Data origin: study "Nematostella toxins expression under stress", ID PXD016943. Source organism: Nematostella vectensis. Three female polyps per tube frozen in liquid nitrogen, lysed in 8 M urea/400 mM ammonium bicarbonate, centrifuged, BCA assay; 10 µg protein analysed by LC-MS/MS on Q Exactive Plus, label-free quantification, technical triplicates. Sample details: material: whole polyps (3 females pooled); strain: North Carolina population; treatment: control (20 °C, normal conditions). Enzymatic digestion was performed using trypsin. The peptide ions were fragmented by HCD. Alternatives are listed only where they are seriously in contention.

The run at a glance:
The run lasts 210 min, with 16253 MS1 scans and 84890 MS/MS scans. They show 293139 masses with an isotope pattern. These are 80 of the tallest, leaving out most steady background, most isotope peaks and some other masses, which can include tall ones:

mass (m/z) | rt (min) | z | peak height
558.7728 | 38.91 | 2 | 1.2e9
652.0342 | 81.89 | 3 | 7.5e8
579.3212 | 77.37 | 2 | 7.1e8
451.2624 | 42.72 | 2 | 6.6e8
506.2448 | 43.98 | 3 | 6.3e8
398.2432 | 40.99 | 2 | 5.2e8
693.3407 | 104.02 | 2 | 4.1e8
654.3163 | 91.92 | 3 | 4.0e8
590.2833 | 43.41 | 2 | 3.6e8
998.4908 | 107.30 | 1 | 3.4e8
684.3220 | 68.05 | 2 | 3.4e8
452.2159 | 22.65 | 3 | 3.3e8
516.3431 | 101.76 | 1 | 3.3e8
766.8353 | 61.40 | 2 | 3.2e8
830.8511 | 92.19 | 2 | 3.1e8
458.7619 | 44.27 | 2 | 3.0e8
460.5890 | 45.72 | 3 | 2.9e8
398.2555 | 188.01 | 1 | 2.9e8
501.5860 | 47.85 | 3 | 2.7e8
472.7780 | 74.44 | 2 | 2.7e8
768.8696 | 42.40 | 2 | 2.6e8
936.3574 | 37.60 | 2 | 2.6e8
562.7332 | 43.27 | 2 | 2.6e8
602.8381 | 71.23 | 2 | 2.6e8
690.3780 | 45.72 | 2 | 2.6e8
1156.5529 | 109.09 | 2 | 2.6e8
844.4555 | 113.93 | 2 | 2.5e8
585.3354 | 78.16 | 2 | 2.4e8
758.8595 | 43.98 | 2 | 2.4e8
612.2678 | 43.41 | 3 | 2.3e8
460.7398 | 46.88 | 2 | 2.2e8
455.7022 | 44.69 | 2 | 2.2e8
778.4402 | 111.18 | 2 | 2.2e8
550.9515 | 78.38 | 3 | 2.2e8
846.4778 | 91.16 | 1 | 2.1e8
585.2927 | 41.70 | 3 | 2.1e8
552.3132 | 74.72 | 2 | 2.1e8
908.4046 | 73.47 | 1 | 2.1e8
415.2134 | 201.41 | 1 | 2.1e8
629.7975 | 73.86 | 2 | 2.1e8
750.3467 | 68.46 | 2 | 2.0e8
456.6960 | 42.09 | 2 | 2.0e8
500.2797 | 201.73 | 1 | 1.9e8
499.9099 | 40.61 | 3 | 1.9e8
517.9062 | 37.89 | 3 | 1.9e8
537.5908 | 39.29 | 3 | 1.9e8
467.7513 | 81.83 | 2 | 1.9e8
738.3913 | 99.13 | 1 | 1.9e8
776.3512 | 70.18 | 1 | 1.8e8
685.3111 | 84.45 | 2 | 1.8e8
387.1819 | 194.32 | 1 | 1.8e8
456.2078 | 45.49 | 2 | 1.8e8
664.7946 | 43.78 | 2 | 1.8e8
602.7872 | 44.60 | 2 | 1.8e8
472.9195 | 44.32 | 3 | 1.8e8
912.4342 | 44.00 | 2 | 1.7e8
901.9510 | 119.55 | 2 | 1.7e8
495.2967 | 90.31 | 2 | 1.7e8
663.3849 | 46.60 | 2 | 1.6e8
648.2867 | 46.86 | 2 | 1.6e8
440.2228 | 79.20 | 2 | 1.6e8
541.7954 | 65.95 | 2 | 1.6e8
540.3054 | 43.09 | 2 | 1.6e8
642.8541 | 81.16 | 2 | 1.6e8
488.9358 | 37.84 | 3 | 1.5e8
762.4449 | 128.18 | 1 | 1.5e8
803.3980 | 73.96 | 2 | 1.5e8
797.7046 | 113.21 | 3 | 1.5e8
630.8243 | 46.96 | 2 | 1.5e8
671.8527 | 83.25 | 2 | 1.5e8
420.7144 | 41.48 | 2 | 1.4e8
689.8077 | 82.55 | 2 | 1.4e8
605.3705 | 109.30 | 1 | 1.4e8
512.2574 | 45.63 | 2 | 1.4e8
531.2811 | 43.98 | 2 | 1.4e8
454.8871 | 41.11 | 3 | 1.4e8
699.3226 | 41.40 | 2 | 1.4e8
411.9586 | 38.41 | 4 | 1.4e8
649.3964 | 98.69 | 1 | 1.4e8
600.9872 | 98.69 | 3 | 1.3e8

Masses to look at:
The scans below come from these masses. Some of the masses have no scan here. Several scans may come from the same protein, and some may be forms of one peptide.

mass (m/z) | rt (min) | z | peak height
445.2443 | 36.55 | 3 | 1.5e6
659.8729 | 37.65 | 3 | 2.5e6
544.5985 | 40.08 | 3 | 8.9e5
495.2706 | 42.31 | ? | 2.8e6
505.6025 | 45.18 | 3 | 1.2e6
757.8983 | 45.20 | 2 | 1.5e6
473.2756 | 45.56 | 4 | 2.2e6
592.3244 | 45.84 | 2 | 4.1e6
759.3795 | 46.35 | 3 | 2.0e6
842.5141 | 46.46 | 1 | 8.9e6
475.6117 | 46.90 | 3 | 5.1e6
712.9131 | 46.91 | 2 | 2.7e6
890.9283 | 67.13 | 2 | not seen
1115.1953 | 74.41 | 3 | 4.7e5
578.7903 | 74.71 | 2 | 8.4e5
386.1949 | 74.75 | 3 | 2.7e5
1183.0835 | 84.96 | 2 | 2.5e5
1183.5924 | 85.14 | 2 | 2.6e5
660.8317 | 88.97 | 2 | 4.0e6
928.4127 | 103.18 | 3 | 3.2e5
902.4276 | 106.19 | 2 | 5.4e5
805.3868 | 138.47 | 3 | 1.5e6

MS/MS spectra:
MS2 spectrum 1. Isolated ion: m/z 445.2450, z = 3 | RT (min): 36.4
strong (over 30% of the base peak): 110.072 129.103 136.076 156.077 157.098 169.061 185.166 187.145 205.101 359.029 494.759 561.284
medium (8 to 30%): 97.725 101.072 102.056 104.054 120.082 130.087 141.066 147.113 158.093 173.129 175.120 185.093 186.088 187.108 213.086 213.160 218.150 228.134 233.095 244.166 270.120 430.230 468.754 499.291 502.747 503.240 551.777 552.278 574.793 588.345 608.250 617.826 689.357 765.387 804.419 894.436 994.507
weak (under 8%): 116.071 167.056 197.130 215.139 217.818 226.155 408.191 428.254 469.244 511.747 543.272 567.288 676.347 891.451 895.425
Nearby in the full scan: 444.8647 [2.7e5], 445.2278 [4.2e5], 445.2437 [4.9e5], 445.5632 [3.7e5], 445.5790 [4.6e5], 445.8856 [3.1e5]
Proposed sequence: VIVQEHEAPSPK
Probability correct: 99%
Alternatives: -
Source protein: Titin-like (NEMVEDRAFT_v1g198679, A7RL36)
Peak labels: {"imm Q": 101.072, "imm E": 102.056, "imm H": 110.072, "y1-H2O": 129.103, "y1-NH3": 130.087, "y1": 147.113, "y3-H2O++": 157.098, "a2": 185.166, "b2": 213.160, "y2-H2O": 226.155, "y2": 244.166, "y4": 428.254, "y5": 499.291, "y9-H2O++": 502.747, "y9-NH3++": 503.240, "y9++": 511.747, "y10-H2O++": 552.278, "y10++": 561.284, "y11++": 617.826, "b6-NH3": 689.357, "y7": 765.387, "y8": 894.436}

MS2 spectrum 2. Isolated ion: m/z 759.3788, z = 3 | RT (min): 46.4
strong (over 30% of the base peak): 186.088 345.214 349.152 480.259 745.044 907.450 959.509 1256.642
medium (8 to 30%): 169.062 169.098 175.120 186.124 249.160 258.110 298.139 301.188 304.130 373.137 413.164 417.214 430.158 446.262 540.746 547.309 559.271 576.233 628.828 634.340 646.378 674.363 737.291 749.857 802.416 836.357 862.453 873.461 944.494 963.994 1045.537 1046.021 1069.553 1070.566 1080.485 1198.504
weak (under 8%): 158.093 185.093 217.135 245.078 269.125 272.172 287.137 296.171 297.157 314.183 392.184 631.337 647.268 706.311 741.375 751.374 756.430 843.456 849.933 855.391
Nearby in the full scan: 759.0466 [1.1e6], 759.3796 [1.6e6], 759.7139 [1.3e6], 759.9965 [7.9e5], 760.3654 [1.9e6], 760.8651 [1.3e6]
Proposed sequence: ANYIDEQGKPAEPSEVTTPTK as its M+1 isotope
Probability correct: 99%
Alternatives: -
Source protein: Titin-like (NEMVEDRAFT_v1g198679, A7RL36)
Peak labels: {"a2": 158.093, "b2-NH3": 169.062, "PA internal": 169.098, "PS internal": 185.093, "b2": 186.088, "GK internal": 186.124, "DE internal": 245.078, "EQ internal": 258.110, "PAE internal": 298.139, "QGK internal": 314.183, "y3": 345.214, "b3": 349.152, "DEQ internal": 373.137, "YID internal": 392.184, "DEQG internal": 430.158, "y4": 446.262, "y9++": 480.259, "y5": 547.309, "y12++": 628.828, "y6": 646.378, "b6": 706.311, "y16++": 849.933, "y8": 862.453, "y17++": 907.450, "y9": 959.509, "y18++": 963.994, "y12": 1256.642}

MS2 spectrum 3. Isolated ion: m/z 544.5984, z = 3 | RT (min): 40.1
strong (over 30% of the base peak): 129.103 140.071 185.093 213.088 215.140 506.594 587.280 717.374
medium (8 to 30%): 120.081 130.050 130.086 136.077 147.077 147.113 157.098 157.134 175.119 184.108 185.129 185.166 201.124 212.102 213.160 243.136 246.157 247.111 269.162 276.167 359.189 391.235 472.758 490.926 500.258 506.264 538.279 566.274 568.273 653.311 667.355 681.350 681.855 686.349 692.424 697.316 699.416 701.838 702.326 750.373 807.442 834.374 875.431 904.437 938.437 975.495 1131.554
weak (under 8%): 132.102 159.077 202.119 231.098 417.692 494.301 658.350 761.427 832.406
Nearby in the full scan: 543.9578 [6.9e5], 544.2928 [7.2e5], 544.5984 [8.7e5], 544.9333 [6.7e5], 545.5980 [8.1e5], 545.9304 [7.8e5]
Proposed sequence: QTPSSPTVHEYETR
Probability correct: 99%
Alternatives: -
Source protein: Titin-like (NEMVEDRAFT_v1g198679, A7RL36)
Peak labels: {"imm Y": 136.077, "y1": 175.119, "a2": 202.119, "b2-H2O": 212.102, "b2-NH3": 213.088, "y2": 276.167, "y6++": 417.692, "y9++": 566.274, "y4": 568.273, "y11++": 653.311, "y5": 697.316, "y12++": 701.838, "y6": 834.374, "y9": 1131.554}

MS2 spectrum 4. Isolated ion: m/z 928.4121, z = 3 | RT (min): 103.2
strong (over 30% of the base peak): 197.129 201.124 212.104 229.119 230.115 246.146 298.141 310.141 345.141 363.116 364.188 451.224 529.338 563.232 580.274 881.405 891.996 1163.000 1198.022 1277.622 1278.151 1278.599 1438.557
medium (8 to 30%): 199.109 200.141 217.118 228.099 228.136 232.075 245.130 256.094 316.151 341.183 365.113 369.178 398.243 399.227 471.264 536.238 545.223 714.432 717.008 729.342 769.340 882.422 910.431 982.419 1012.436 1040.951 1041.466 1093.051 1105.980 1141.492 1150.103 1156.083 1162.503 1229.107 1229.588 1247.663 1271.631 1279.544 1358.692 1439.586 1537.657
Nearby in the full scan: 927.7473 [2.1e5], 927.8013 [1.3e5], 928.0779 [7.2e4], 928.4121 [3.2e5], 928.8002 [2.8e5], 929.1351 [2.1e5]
Proposed sequence: IDSAADETQEALVC[Carbamidomethyl]HEMSVDEFER as its M+2 isotope
Probability correct: 90%
Alternatives: -
Source protein: Titin-like (NEMVEDRAFT_v1g198679, A7RL36)
Peak labels: {"a2": 201.124, "SAA-H2O internal": 212.104, "b2": 229.119, "SAA internal": 230.115, "b3-H2O": 298.141, "b3": 316.151, "DSAA internal": 345.141, "b4-H2O": 369.178, "y3": 451.224, "y4": 580.274, "y7": 881.405, "y8": 1012.436, "y9": 1141.492, "y19++": 1162.503, "y19++ iso1": 1163.000, "y20++": 1198.022, "y11": 1438.557, "y12": 1537.657}

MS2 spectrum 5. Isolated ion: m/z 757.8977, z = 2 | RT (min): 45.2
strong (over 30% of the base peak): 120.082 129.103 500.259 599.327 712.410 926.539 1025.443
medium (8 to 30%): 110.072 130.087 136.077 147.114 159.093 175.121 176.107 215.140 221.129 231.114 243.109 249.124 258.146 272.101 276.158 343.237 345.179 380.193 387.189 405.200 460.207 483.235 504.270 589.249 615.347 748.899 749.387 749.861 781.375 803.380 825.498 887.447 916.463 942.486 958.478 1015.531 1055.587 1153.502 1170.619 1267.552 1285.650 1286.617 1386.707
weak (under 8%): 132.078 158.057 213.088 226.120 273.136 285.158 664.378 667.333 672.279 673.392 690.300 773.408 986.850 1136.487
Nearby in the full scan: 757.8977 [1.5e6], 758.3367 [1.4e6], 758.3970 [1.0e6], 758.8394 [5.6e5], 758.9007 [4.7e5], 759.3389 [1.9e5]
Proposed sequence: KTDDETLIVPNNR
Probability correct: 99%
Alternatives: -
Source protein: Titin-like (NEMVEDRAFT_v1g198679, A7RL36)
Peak labels: {"y1": 175.121, "TL internal": 215.140, "b3": 345.179, "b4": 460.207, "y4-NH3": 483.235, "y4": 500.259, "b5": 589.249, "y5": 599.327, "b6-H2O": 672.279, "b6": 690.300, "y6": 712.410, "parent-H2O++": 748.899, "parent-NH3++": 749.387, "b7": 803.380, "y7": 825.498, "b8": 916.463, "y8": 926.539, "b9": 1015.531, "y9": 1055.587, "y10": 1170.619, "y11": 1285.650, "y12": 1386.707}
Probable second peptide in the scan: FTNQDENYVEEK (2+), giving y1 147.114, b2 249.124, y2 276.158, y3 405.200, y4 504.270, y5 667.333, y6 781.375, y8 1025.443, y9 1153.502, y10 1267.552

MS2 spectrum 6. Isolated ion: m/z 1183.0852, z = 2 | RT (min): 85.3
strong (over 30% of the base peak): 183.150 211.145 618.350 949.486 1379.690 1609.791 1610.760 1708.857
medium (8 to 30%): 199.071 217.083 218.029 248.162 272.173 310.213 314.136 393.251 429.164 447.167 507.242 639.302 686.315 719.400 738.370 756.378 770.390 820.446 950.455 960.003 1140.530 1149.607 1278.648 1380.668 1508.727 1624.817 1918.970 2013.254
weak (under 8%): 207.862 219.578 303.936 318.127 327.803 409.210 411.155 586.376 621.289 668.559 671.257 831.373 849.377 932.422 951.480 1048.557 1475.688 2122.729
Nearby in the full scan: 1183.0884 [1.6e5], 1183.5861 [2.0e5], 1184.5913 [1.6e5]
Proposed sequence: ETSEPIVTETETVETTPSSVTK
Probability correct: 99%
Alternatives: -
Source protein: Titin-like (NEMVEDRAFT_v1g198679, A7RL36)
Peak labels: {"PI-CO internal": 183.150, "SE-H2O internal": 199.071, "PI internal": 211.145, "SE internal": 217.083, "y2": 248.162, "PIV internal": 310.213, "SEP internal": 314.136, "b3": 318.127, "b4-H2O": 429.164, "b4": 447.167, "y6": 618.350, "b6-H2O": 639.302, "y7": 719.400, "b7-H2O": 738.370, "b7": 756.378, "y8": 820.446, "y9": 949.486, "y18-NH3++": 951.480, "y18++": 960.003, "y10": 1048.557, "y11": 1149.607, "y12": 1278.648, "y13": 1379.690, "y14": 1508.727, "y15": 1609.791, "y16": 1708.857, "y18": 1918.970}

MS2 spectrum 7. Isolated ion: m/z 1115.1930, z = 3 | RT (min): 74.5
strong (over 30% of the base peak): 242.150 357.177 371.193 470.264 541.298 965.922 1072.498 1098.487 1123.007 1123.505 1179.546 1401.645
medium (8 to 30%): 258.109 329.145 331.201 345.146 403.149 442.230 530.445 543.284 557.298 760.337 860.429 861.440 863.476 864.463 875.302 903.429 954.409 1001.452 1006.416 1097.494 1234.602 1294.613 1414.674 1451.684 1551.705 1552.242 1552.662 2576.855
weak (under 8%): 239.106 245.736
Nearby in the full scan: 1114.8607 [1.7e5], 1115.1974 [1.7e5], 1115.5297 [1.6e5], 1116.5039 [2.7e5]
Proposed sequence: LQEAVTDEVIGQEPSSEEQNQKEQVQEDR as its M+1 isotope
Probability correct: 65%
Alternatives: -
Source protein: Titin-like (NEMVEDRAFT_v1g198679, A7RL36), if the peptide is right
Peak labels: {"b2": 242.150, "QEA internal": 329.145, "EQV internal": 357.177, "b3": 371.193, "b4": 442.230, "b5": 541.298, "y7": 903.429, "y19++": 1123.007, "y19++ iso1": 1123.505, "y20++": 1179.546}

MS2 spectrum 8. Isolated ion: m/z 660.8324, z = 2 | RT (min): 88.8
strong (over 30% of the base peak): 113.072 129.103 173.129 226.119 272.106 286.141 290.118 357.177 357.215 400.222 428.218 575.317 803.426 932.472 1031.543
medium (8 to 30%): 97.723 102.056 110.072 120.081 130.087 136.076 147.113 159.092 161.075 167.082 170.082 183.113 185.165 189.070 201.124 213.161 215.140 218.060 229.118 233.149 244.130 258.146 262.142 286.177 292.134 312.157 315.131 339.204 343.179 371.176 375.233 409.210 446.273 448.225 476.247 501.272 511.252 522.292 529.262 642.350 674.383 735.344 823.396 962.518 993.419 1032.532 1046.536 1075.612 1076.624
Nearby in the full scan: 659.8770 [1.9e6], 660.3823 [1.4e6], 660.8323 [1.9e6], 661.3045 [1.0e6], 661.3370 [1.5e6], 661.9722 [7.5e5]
Proposed sequence: GMTVEEVEALSR
Probability correct: 99%
Alternatives: -
Source protein: Alpha-1,4 glucan phosphorylase (NEMVEDRAFT_v1g246875, A7SR65)
Peak labels: {"imm E": 102.056, "a2": 161.075, "b2": 189.070, "b3-H2O": 272.106, "b3": 290.118, "b4-H2O": 371.176, "y3": 375.233, "y4": 446.273, "y5": 575.317, "y6": 674.383, "y7": 803.426, "y8": 932.472, "y9": 1031.543}

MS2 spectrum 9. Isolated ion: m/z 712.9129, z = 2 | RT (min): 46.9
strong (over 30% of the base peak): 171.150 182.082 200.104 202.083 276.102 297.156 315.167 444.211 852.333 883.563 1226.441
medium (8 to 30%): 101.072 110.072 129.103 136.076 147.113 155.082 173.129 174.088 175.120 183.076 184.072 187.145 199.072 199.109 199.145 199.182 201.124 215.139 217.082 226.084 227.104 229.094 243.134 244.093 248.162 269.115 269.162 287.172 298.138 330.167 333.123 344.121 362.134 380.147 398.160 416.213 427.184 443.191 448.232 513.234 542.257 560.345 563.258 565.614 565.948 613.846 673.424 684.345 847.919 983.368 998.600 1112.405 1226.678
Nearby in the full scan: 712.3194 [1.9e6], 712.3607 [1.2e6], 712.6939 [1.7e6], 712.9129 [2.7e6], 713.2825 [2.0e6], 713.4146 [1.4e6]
Proposed sequence: VVNNDPIIGDKLK
Probability correct: 99%
Alternatives: -
Source protein: Alpha-1,4 glucan phosphorylase (NEMVEDRAFT_v1g246875, A7SR65)
Peak labels: {"y1-H2O": 129.103, "y1": 147.113, "a2": 171.150, "b2": 199.145, "b5": 542.257, "y5": 560.345, "y11++": 613.846, "y6": 673.424, "y8": 883.563, "y9": 998.600, "y11": 1226.678}

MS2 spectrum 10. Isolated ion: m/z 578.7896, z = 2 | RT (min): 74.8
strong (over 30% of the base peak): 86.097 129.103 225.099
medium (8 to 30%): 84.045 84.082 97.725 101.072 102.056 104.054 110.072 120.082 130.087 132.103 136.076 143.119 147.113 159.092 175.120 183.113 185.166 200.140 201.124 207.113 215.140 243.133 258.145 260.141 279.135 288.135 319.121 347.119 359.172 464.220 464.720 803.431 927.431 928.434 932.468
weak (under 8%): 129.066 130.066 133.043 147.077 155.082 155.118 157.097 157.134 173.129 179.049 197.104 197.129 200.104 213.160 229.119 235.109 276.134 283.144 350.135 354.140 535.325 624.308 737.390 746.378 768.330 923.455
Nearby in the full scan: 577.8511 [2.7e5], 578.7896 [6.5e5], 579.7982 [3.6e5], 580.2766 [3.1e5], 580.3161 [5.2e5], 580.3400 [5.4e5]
Proposed sequence: SHEWDLLEK
Probability correct: 98%
Alternatives: -
Source protein: Titin-like (NEMVEDRAFT_v1g198679, A7RL36)
Peak labels: {"imm E-H2O": 84.045, "imm K-NH3": 84.082, "imm L/I": 86.097, "imm E": 102.056, "imm H": 110.072, "y1-H2O": 129.103, "y1-NH3": 130.087, "y1": 147.113, "imm W": 159.092, "a2": 197.104, "b2": 225.099, "y2-H2O": 258.145, "b5-H2O++": 319.121, "b3": 354.140, "b6": 768.330, "y6": 803.431, "y7": 932.468}

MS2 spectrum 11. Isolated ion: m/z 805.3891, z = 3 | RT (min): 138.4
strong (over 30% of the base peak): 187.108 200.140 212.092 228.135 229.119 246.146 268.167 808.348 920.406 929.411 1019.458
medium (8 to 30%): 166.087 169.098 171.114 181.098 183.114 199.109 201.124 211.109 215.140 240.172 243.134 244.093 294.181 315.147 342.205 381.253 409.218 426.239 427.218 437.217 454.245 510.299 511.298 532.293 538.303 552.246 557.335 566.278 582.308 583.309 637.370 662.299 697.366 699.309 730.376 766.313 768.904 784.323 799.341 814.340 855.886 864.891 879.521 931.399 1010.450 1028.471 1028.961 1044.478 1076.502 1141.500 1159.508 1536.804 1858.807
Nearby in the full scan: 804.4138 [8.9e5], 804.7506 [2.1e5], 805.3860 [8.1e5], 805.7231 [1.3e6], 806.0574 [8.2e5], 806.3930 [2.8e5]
Proposed sequence: not identified

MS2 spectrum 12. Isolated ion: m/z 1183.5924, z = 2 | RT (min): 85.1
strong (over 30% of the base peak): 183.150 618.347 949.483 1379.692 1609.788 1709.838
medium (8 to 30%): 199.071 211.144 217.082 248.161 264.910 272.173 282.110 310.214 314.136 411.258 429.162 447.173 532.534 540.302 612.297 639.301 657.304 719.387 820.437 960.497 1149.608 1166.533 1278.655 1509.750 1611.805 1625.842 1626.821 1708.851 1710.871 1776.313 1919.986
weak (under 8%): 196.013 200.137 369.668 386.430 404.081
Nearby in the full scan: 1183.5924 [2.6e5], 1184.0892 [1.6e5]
Proposed sequence: ETSEPIVTETETVETTPSSVTK as its M+1 isotope
Probability correct: 99%
Alternatives: -
Source protein: Titin-like (NEMVEDRAFT_v1g198679, A7RL36)
Peak labels: {"PI-CO internal": 183.150, "SE-H2O internal": 199.071, "PI internal": 211.144, "SE internal": 217.082, "y2": 248.161, "PIV internal": 310.214, "SEP internal": 314.136, "PIVT internal": 411.258, "b4-H2O": 429.162, "b4": 447.173, "PIVTE internal": 540.302, "y6": 618.347, "b6-H2O": 639.301, "b6": 657.304, "y7": 719.387, "y8": 820.437, "y9": 949.483, "y11": 1149.608, "y12": 1278.655, "y13": 1379.692, "y15": 1609.788, "y16": 1708.851}

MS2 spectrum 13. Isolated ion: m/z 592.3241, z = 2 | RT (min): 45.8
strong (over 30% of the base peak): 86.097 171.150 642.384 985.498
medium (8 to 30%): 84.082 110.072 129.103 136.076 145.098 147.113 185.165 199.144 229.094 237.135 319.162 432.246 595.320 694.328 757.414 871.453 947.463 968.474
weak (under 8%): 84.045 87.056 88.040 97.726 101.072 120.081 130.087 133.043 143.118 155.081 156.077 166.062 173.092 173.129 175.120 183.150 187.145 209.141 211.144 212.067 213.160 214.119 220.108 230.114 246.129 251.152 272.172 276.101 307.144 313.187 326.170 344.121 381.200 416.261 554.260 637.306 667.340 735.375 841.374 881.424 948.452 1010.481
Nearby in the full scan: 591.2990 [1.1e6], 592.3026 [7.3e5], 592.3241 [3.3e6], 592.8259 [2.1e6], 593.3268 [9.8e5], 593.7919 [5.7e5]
Compared with scan 9, this peptide measures about 241.18 Da lighter. Recurring here: that scan's b2 and y1. Shifted by that mass: that scan's y5 to 319.162 (y3 here), y6 to 432.246 (y4 here), y8 to 642.384 (y6 here), y9 to 757.414 (y7 here), y11 to 985.498 (y9 here).
Proposed sequence: VVNNDPIIGDK
Probability correct: 99%
Alternatives: -
Source protein: Alpha-1,4 glucan phosphorylase (NEMVEDRAFT_v1g246875, A7SR65)
Peak labels: {"imm K-NH3": 84.082, "imm L/I": 86.097, "imm N": 87.056, "imm D": 88.040, "y1-H2O": 129.103, "y1-NH3": 130.087, "y1": 147.113, "a2": 171.150, "PI-CO internal": 183.150, "b2": 199.144, "PI internal": 211.144, "VN internal": 214.119, "NN internal": 229.094, "b3": 313.187, "y3": 319.162, "DPI internal": 326.170, "NND internal": 344.121, "y4": 432.246, "y6": 642.384, "b7-NH3": 735.375, "y7": 757.414, "y8": 871.453, "y9-NH3": 968.474, "y9": 985.498}

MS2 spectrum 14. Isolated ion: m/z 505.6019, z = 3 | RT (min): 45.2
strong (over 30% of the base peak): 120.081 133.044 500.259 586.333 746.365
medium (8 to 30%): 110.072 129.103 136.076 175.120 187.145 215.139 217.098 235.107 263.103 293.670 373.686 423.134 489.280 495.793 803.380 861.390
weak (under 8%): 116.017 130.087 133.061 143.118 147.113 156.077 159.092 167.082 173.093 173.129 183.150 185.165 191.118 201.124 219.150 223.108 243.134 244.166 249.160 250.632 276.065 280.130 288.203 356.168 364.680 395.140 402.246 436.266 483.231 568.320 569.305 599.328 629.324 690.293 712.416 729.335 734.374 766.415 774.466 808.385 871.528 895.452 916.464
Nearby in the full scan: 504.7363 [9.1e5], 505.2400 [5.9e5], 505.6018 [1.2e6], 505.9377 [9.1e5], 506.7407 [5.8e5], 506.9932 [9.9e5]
The same neutral mass as scan 5, in a different charge state and at about the same time. The peaks in common include that scan's b6, b7, b8, y1, y4, y5 and y6.
Proposed sequence: KTDDETLIVPNNR
Probability correct: 90%
Alternatives: -
Source protein: Titin-like (NEMVEDRAFT_v1g198679, A7RL36)
Peak labels: {"b3++": 173.093, "y1": 175.120, "y4++": 250.632, "y4-NH3": 483.231, "y4": 500.259, "y5": 599.328, "b6": 690.293, "y6": 712.416, "b7": 803.380, "b8": 916.464}

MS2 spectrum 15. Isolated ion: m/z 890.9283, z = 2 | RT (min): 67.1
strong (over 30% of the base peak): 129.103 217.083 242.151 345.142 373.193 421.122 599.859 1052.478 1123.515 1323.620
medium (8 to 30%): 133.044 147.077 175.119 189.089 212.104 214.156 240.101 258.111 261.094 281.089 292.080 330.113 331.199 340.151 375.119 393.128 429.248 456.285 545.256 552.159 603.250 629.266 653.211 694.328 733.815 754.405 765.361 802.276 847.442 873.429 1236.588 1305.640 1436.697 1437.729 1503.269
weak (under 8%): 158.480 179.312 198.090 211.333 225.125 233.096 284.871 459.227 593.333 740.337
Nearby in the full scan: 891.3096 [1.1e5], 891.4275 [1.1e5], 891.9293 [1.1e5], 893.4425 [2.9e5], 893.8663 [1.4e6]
Proposed sequence: SEQISLAGTEASGTGNMK
Probability correct: 90%
Alternatives: -
Source protein: Alpha-1,4 glucan phosphorylase (NEMVEDRAFT_v1g246875, A7SR65)
Peak labels: {"y1-H2O": 129.103, "a2": 189.089, "b2": 217.083, "LAG internal": 242.151, "b3": 345.142, "b5": 545.256, "y7": 694.328, "y8": 765.361, "y11": 1052.478, "y12": 1123.515, "y13": 1236.588, "y14": 1323.620, "y15": 1436.697}

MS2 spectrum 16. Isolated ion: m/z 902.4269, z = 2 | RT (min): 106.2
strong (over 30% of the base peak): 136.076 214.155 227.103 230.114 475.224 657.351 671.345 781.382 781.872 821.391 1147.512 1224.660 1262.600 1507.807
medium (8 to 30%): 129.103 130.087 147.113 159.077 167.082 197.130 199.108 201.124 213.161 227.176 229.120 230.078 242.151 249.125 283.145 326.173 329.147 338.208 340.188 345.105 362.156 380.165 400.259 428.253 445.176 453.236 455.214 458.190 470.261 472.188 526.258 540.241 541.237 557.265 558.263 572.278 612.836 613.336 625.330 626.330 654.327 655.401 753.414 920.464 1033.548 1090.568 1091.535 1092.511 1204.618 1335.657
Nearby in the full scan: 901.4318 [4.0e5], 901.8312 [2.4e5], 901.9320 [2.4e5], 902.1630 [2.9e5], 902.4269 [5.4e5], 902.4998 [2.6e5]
Proposed sequence: [Acetyl]-AEPEMNGLVEEESTVK
Probability correct: 90%
Alternatives: -
Source protein: Titin-like (NEMVEDRAFT_v1g198679, A7RL36)
Peak labels: {"y1-H2O": 129.103, "y1-NH3": 130.087, "y1": 147.113, "y14++": 781.382, "y7": 821.391, "y8": 920.464, "y9": 1033.548, "y10": 1090.568, "y11": 1204.618, "y12": 1335.657}

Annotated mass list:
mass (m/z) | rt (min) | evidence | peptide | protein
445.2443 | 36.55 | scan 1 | VIVQEHEAPSPK | Titin-like (A7RL36)
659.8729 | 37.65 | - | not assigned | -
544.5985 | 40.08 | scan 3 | QTPSSPTVHEYETR | Titin-like (A7RL36)
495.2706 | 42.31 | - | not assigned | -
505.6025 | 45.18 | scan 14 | KTDDETLIVPNNR | Titin-like (A7RL36)
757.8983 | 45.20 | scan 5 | KTDDETLIVPNNR | Titin-like (A7RL36)
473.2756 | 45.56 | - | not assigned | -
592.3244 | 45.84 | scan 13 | VVNNDPIIGDK | Alpha-1,4 glucan phosphorylase (A7SR65)
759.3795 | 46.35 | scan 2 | ANYIDEQGKPAEPSEVTTPTK as its M+1 isotope | Titin-like (A7RL36)
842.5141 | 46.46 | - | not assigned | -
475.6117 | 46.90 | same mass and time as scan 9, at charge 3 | VVNNDPIIGDKLK | Alpha-1,4 glucan phosphorylase (A7SR65)
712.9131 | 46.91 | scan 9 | VVNNDPIIGDKLK | Alpha-1,4 glucan phosphorylase (A7SR65)
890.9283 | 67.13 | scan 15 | SEQISLAGTEASGTGNMK | Alpha-1,4 glucan phosphorylase (A7SR65)
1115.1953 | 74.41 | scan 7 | LQEAVTDEVIGQEPSSEEQNQKEQVQEDR as its M+1 isotope (uncertain) | Titin-like (A7RL36), if the peptide is right
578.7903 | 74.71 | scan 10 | SHEWDLLEK | Titin-like (A7RL36)
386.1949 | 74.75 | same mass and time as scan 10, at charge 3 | SHEWDLLEK | Titin-like (A7RL36)
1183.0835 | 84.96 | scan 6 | ETSEPIVTETETVETTPSSVTK | Titin-like (A7RL36)
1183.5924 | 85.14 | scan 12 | ETSEPIVTETETVETTPSSVTK as its M+1 isotope | Titin-like (A7RL36)
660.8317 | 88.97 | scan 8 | GMTVEEVEALSR | Alpha-1,4 glucan phosphorylase (A7SR65)
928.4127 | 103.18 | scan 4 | IDSAADETQEALVC[Carbamidomethyl]HEMSVDEFER as its M+2 isotope | Titin-like (A7RL36)
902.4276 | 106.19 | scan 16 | [Acetyl]-AEPEMNGLVEEESTVK | Titin-like (A7RL36)
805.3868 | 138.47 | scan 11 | not assigned | -

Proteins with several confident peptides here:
- Scans 1, 2, 3, 4, 5, 6, 10, 12, 14 and 16: 8 peptides of Titin-like (NEMVEDRAFT_v1g198679, A7RL36). These scans cover residues 2-17, 1077-1113, 1271-1279, 1353-1388 and 1441-1473 of its 2279 residues. Scan 7 may belong here too.
- Scans 8, 9, 13 and 15: 4 peptides of Alpha-1,4 glucan phosphorylase (NEMVEDRAFT_v1g246875, A7SR65). These scans cover residues 581-593, 615-632 and 664-675 of its 796 residues.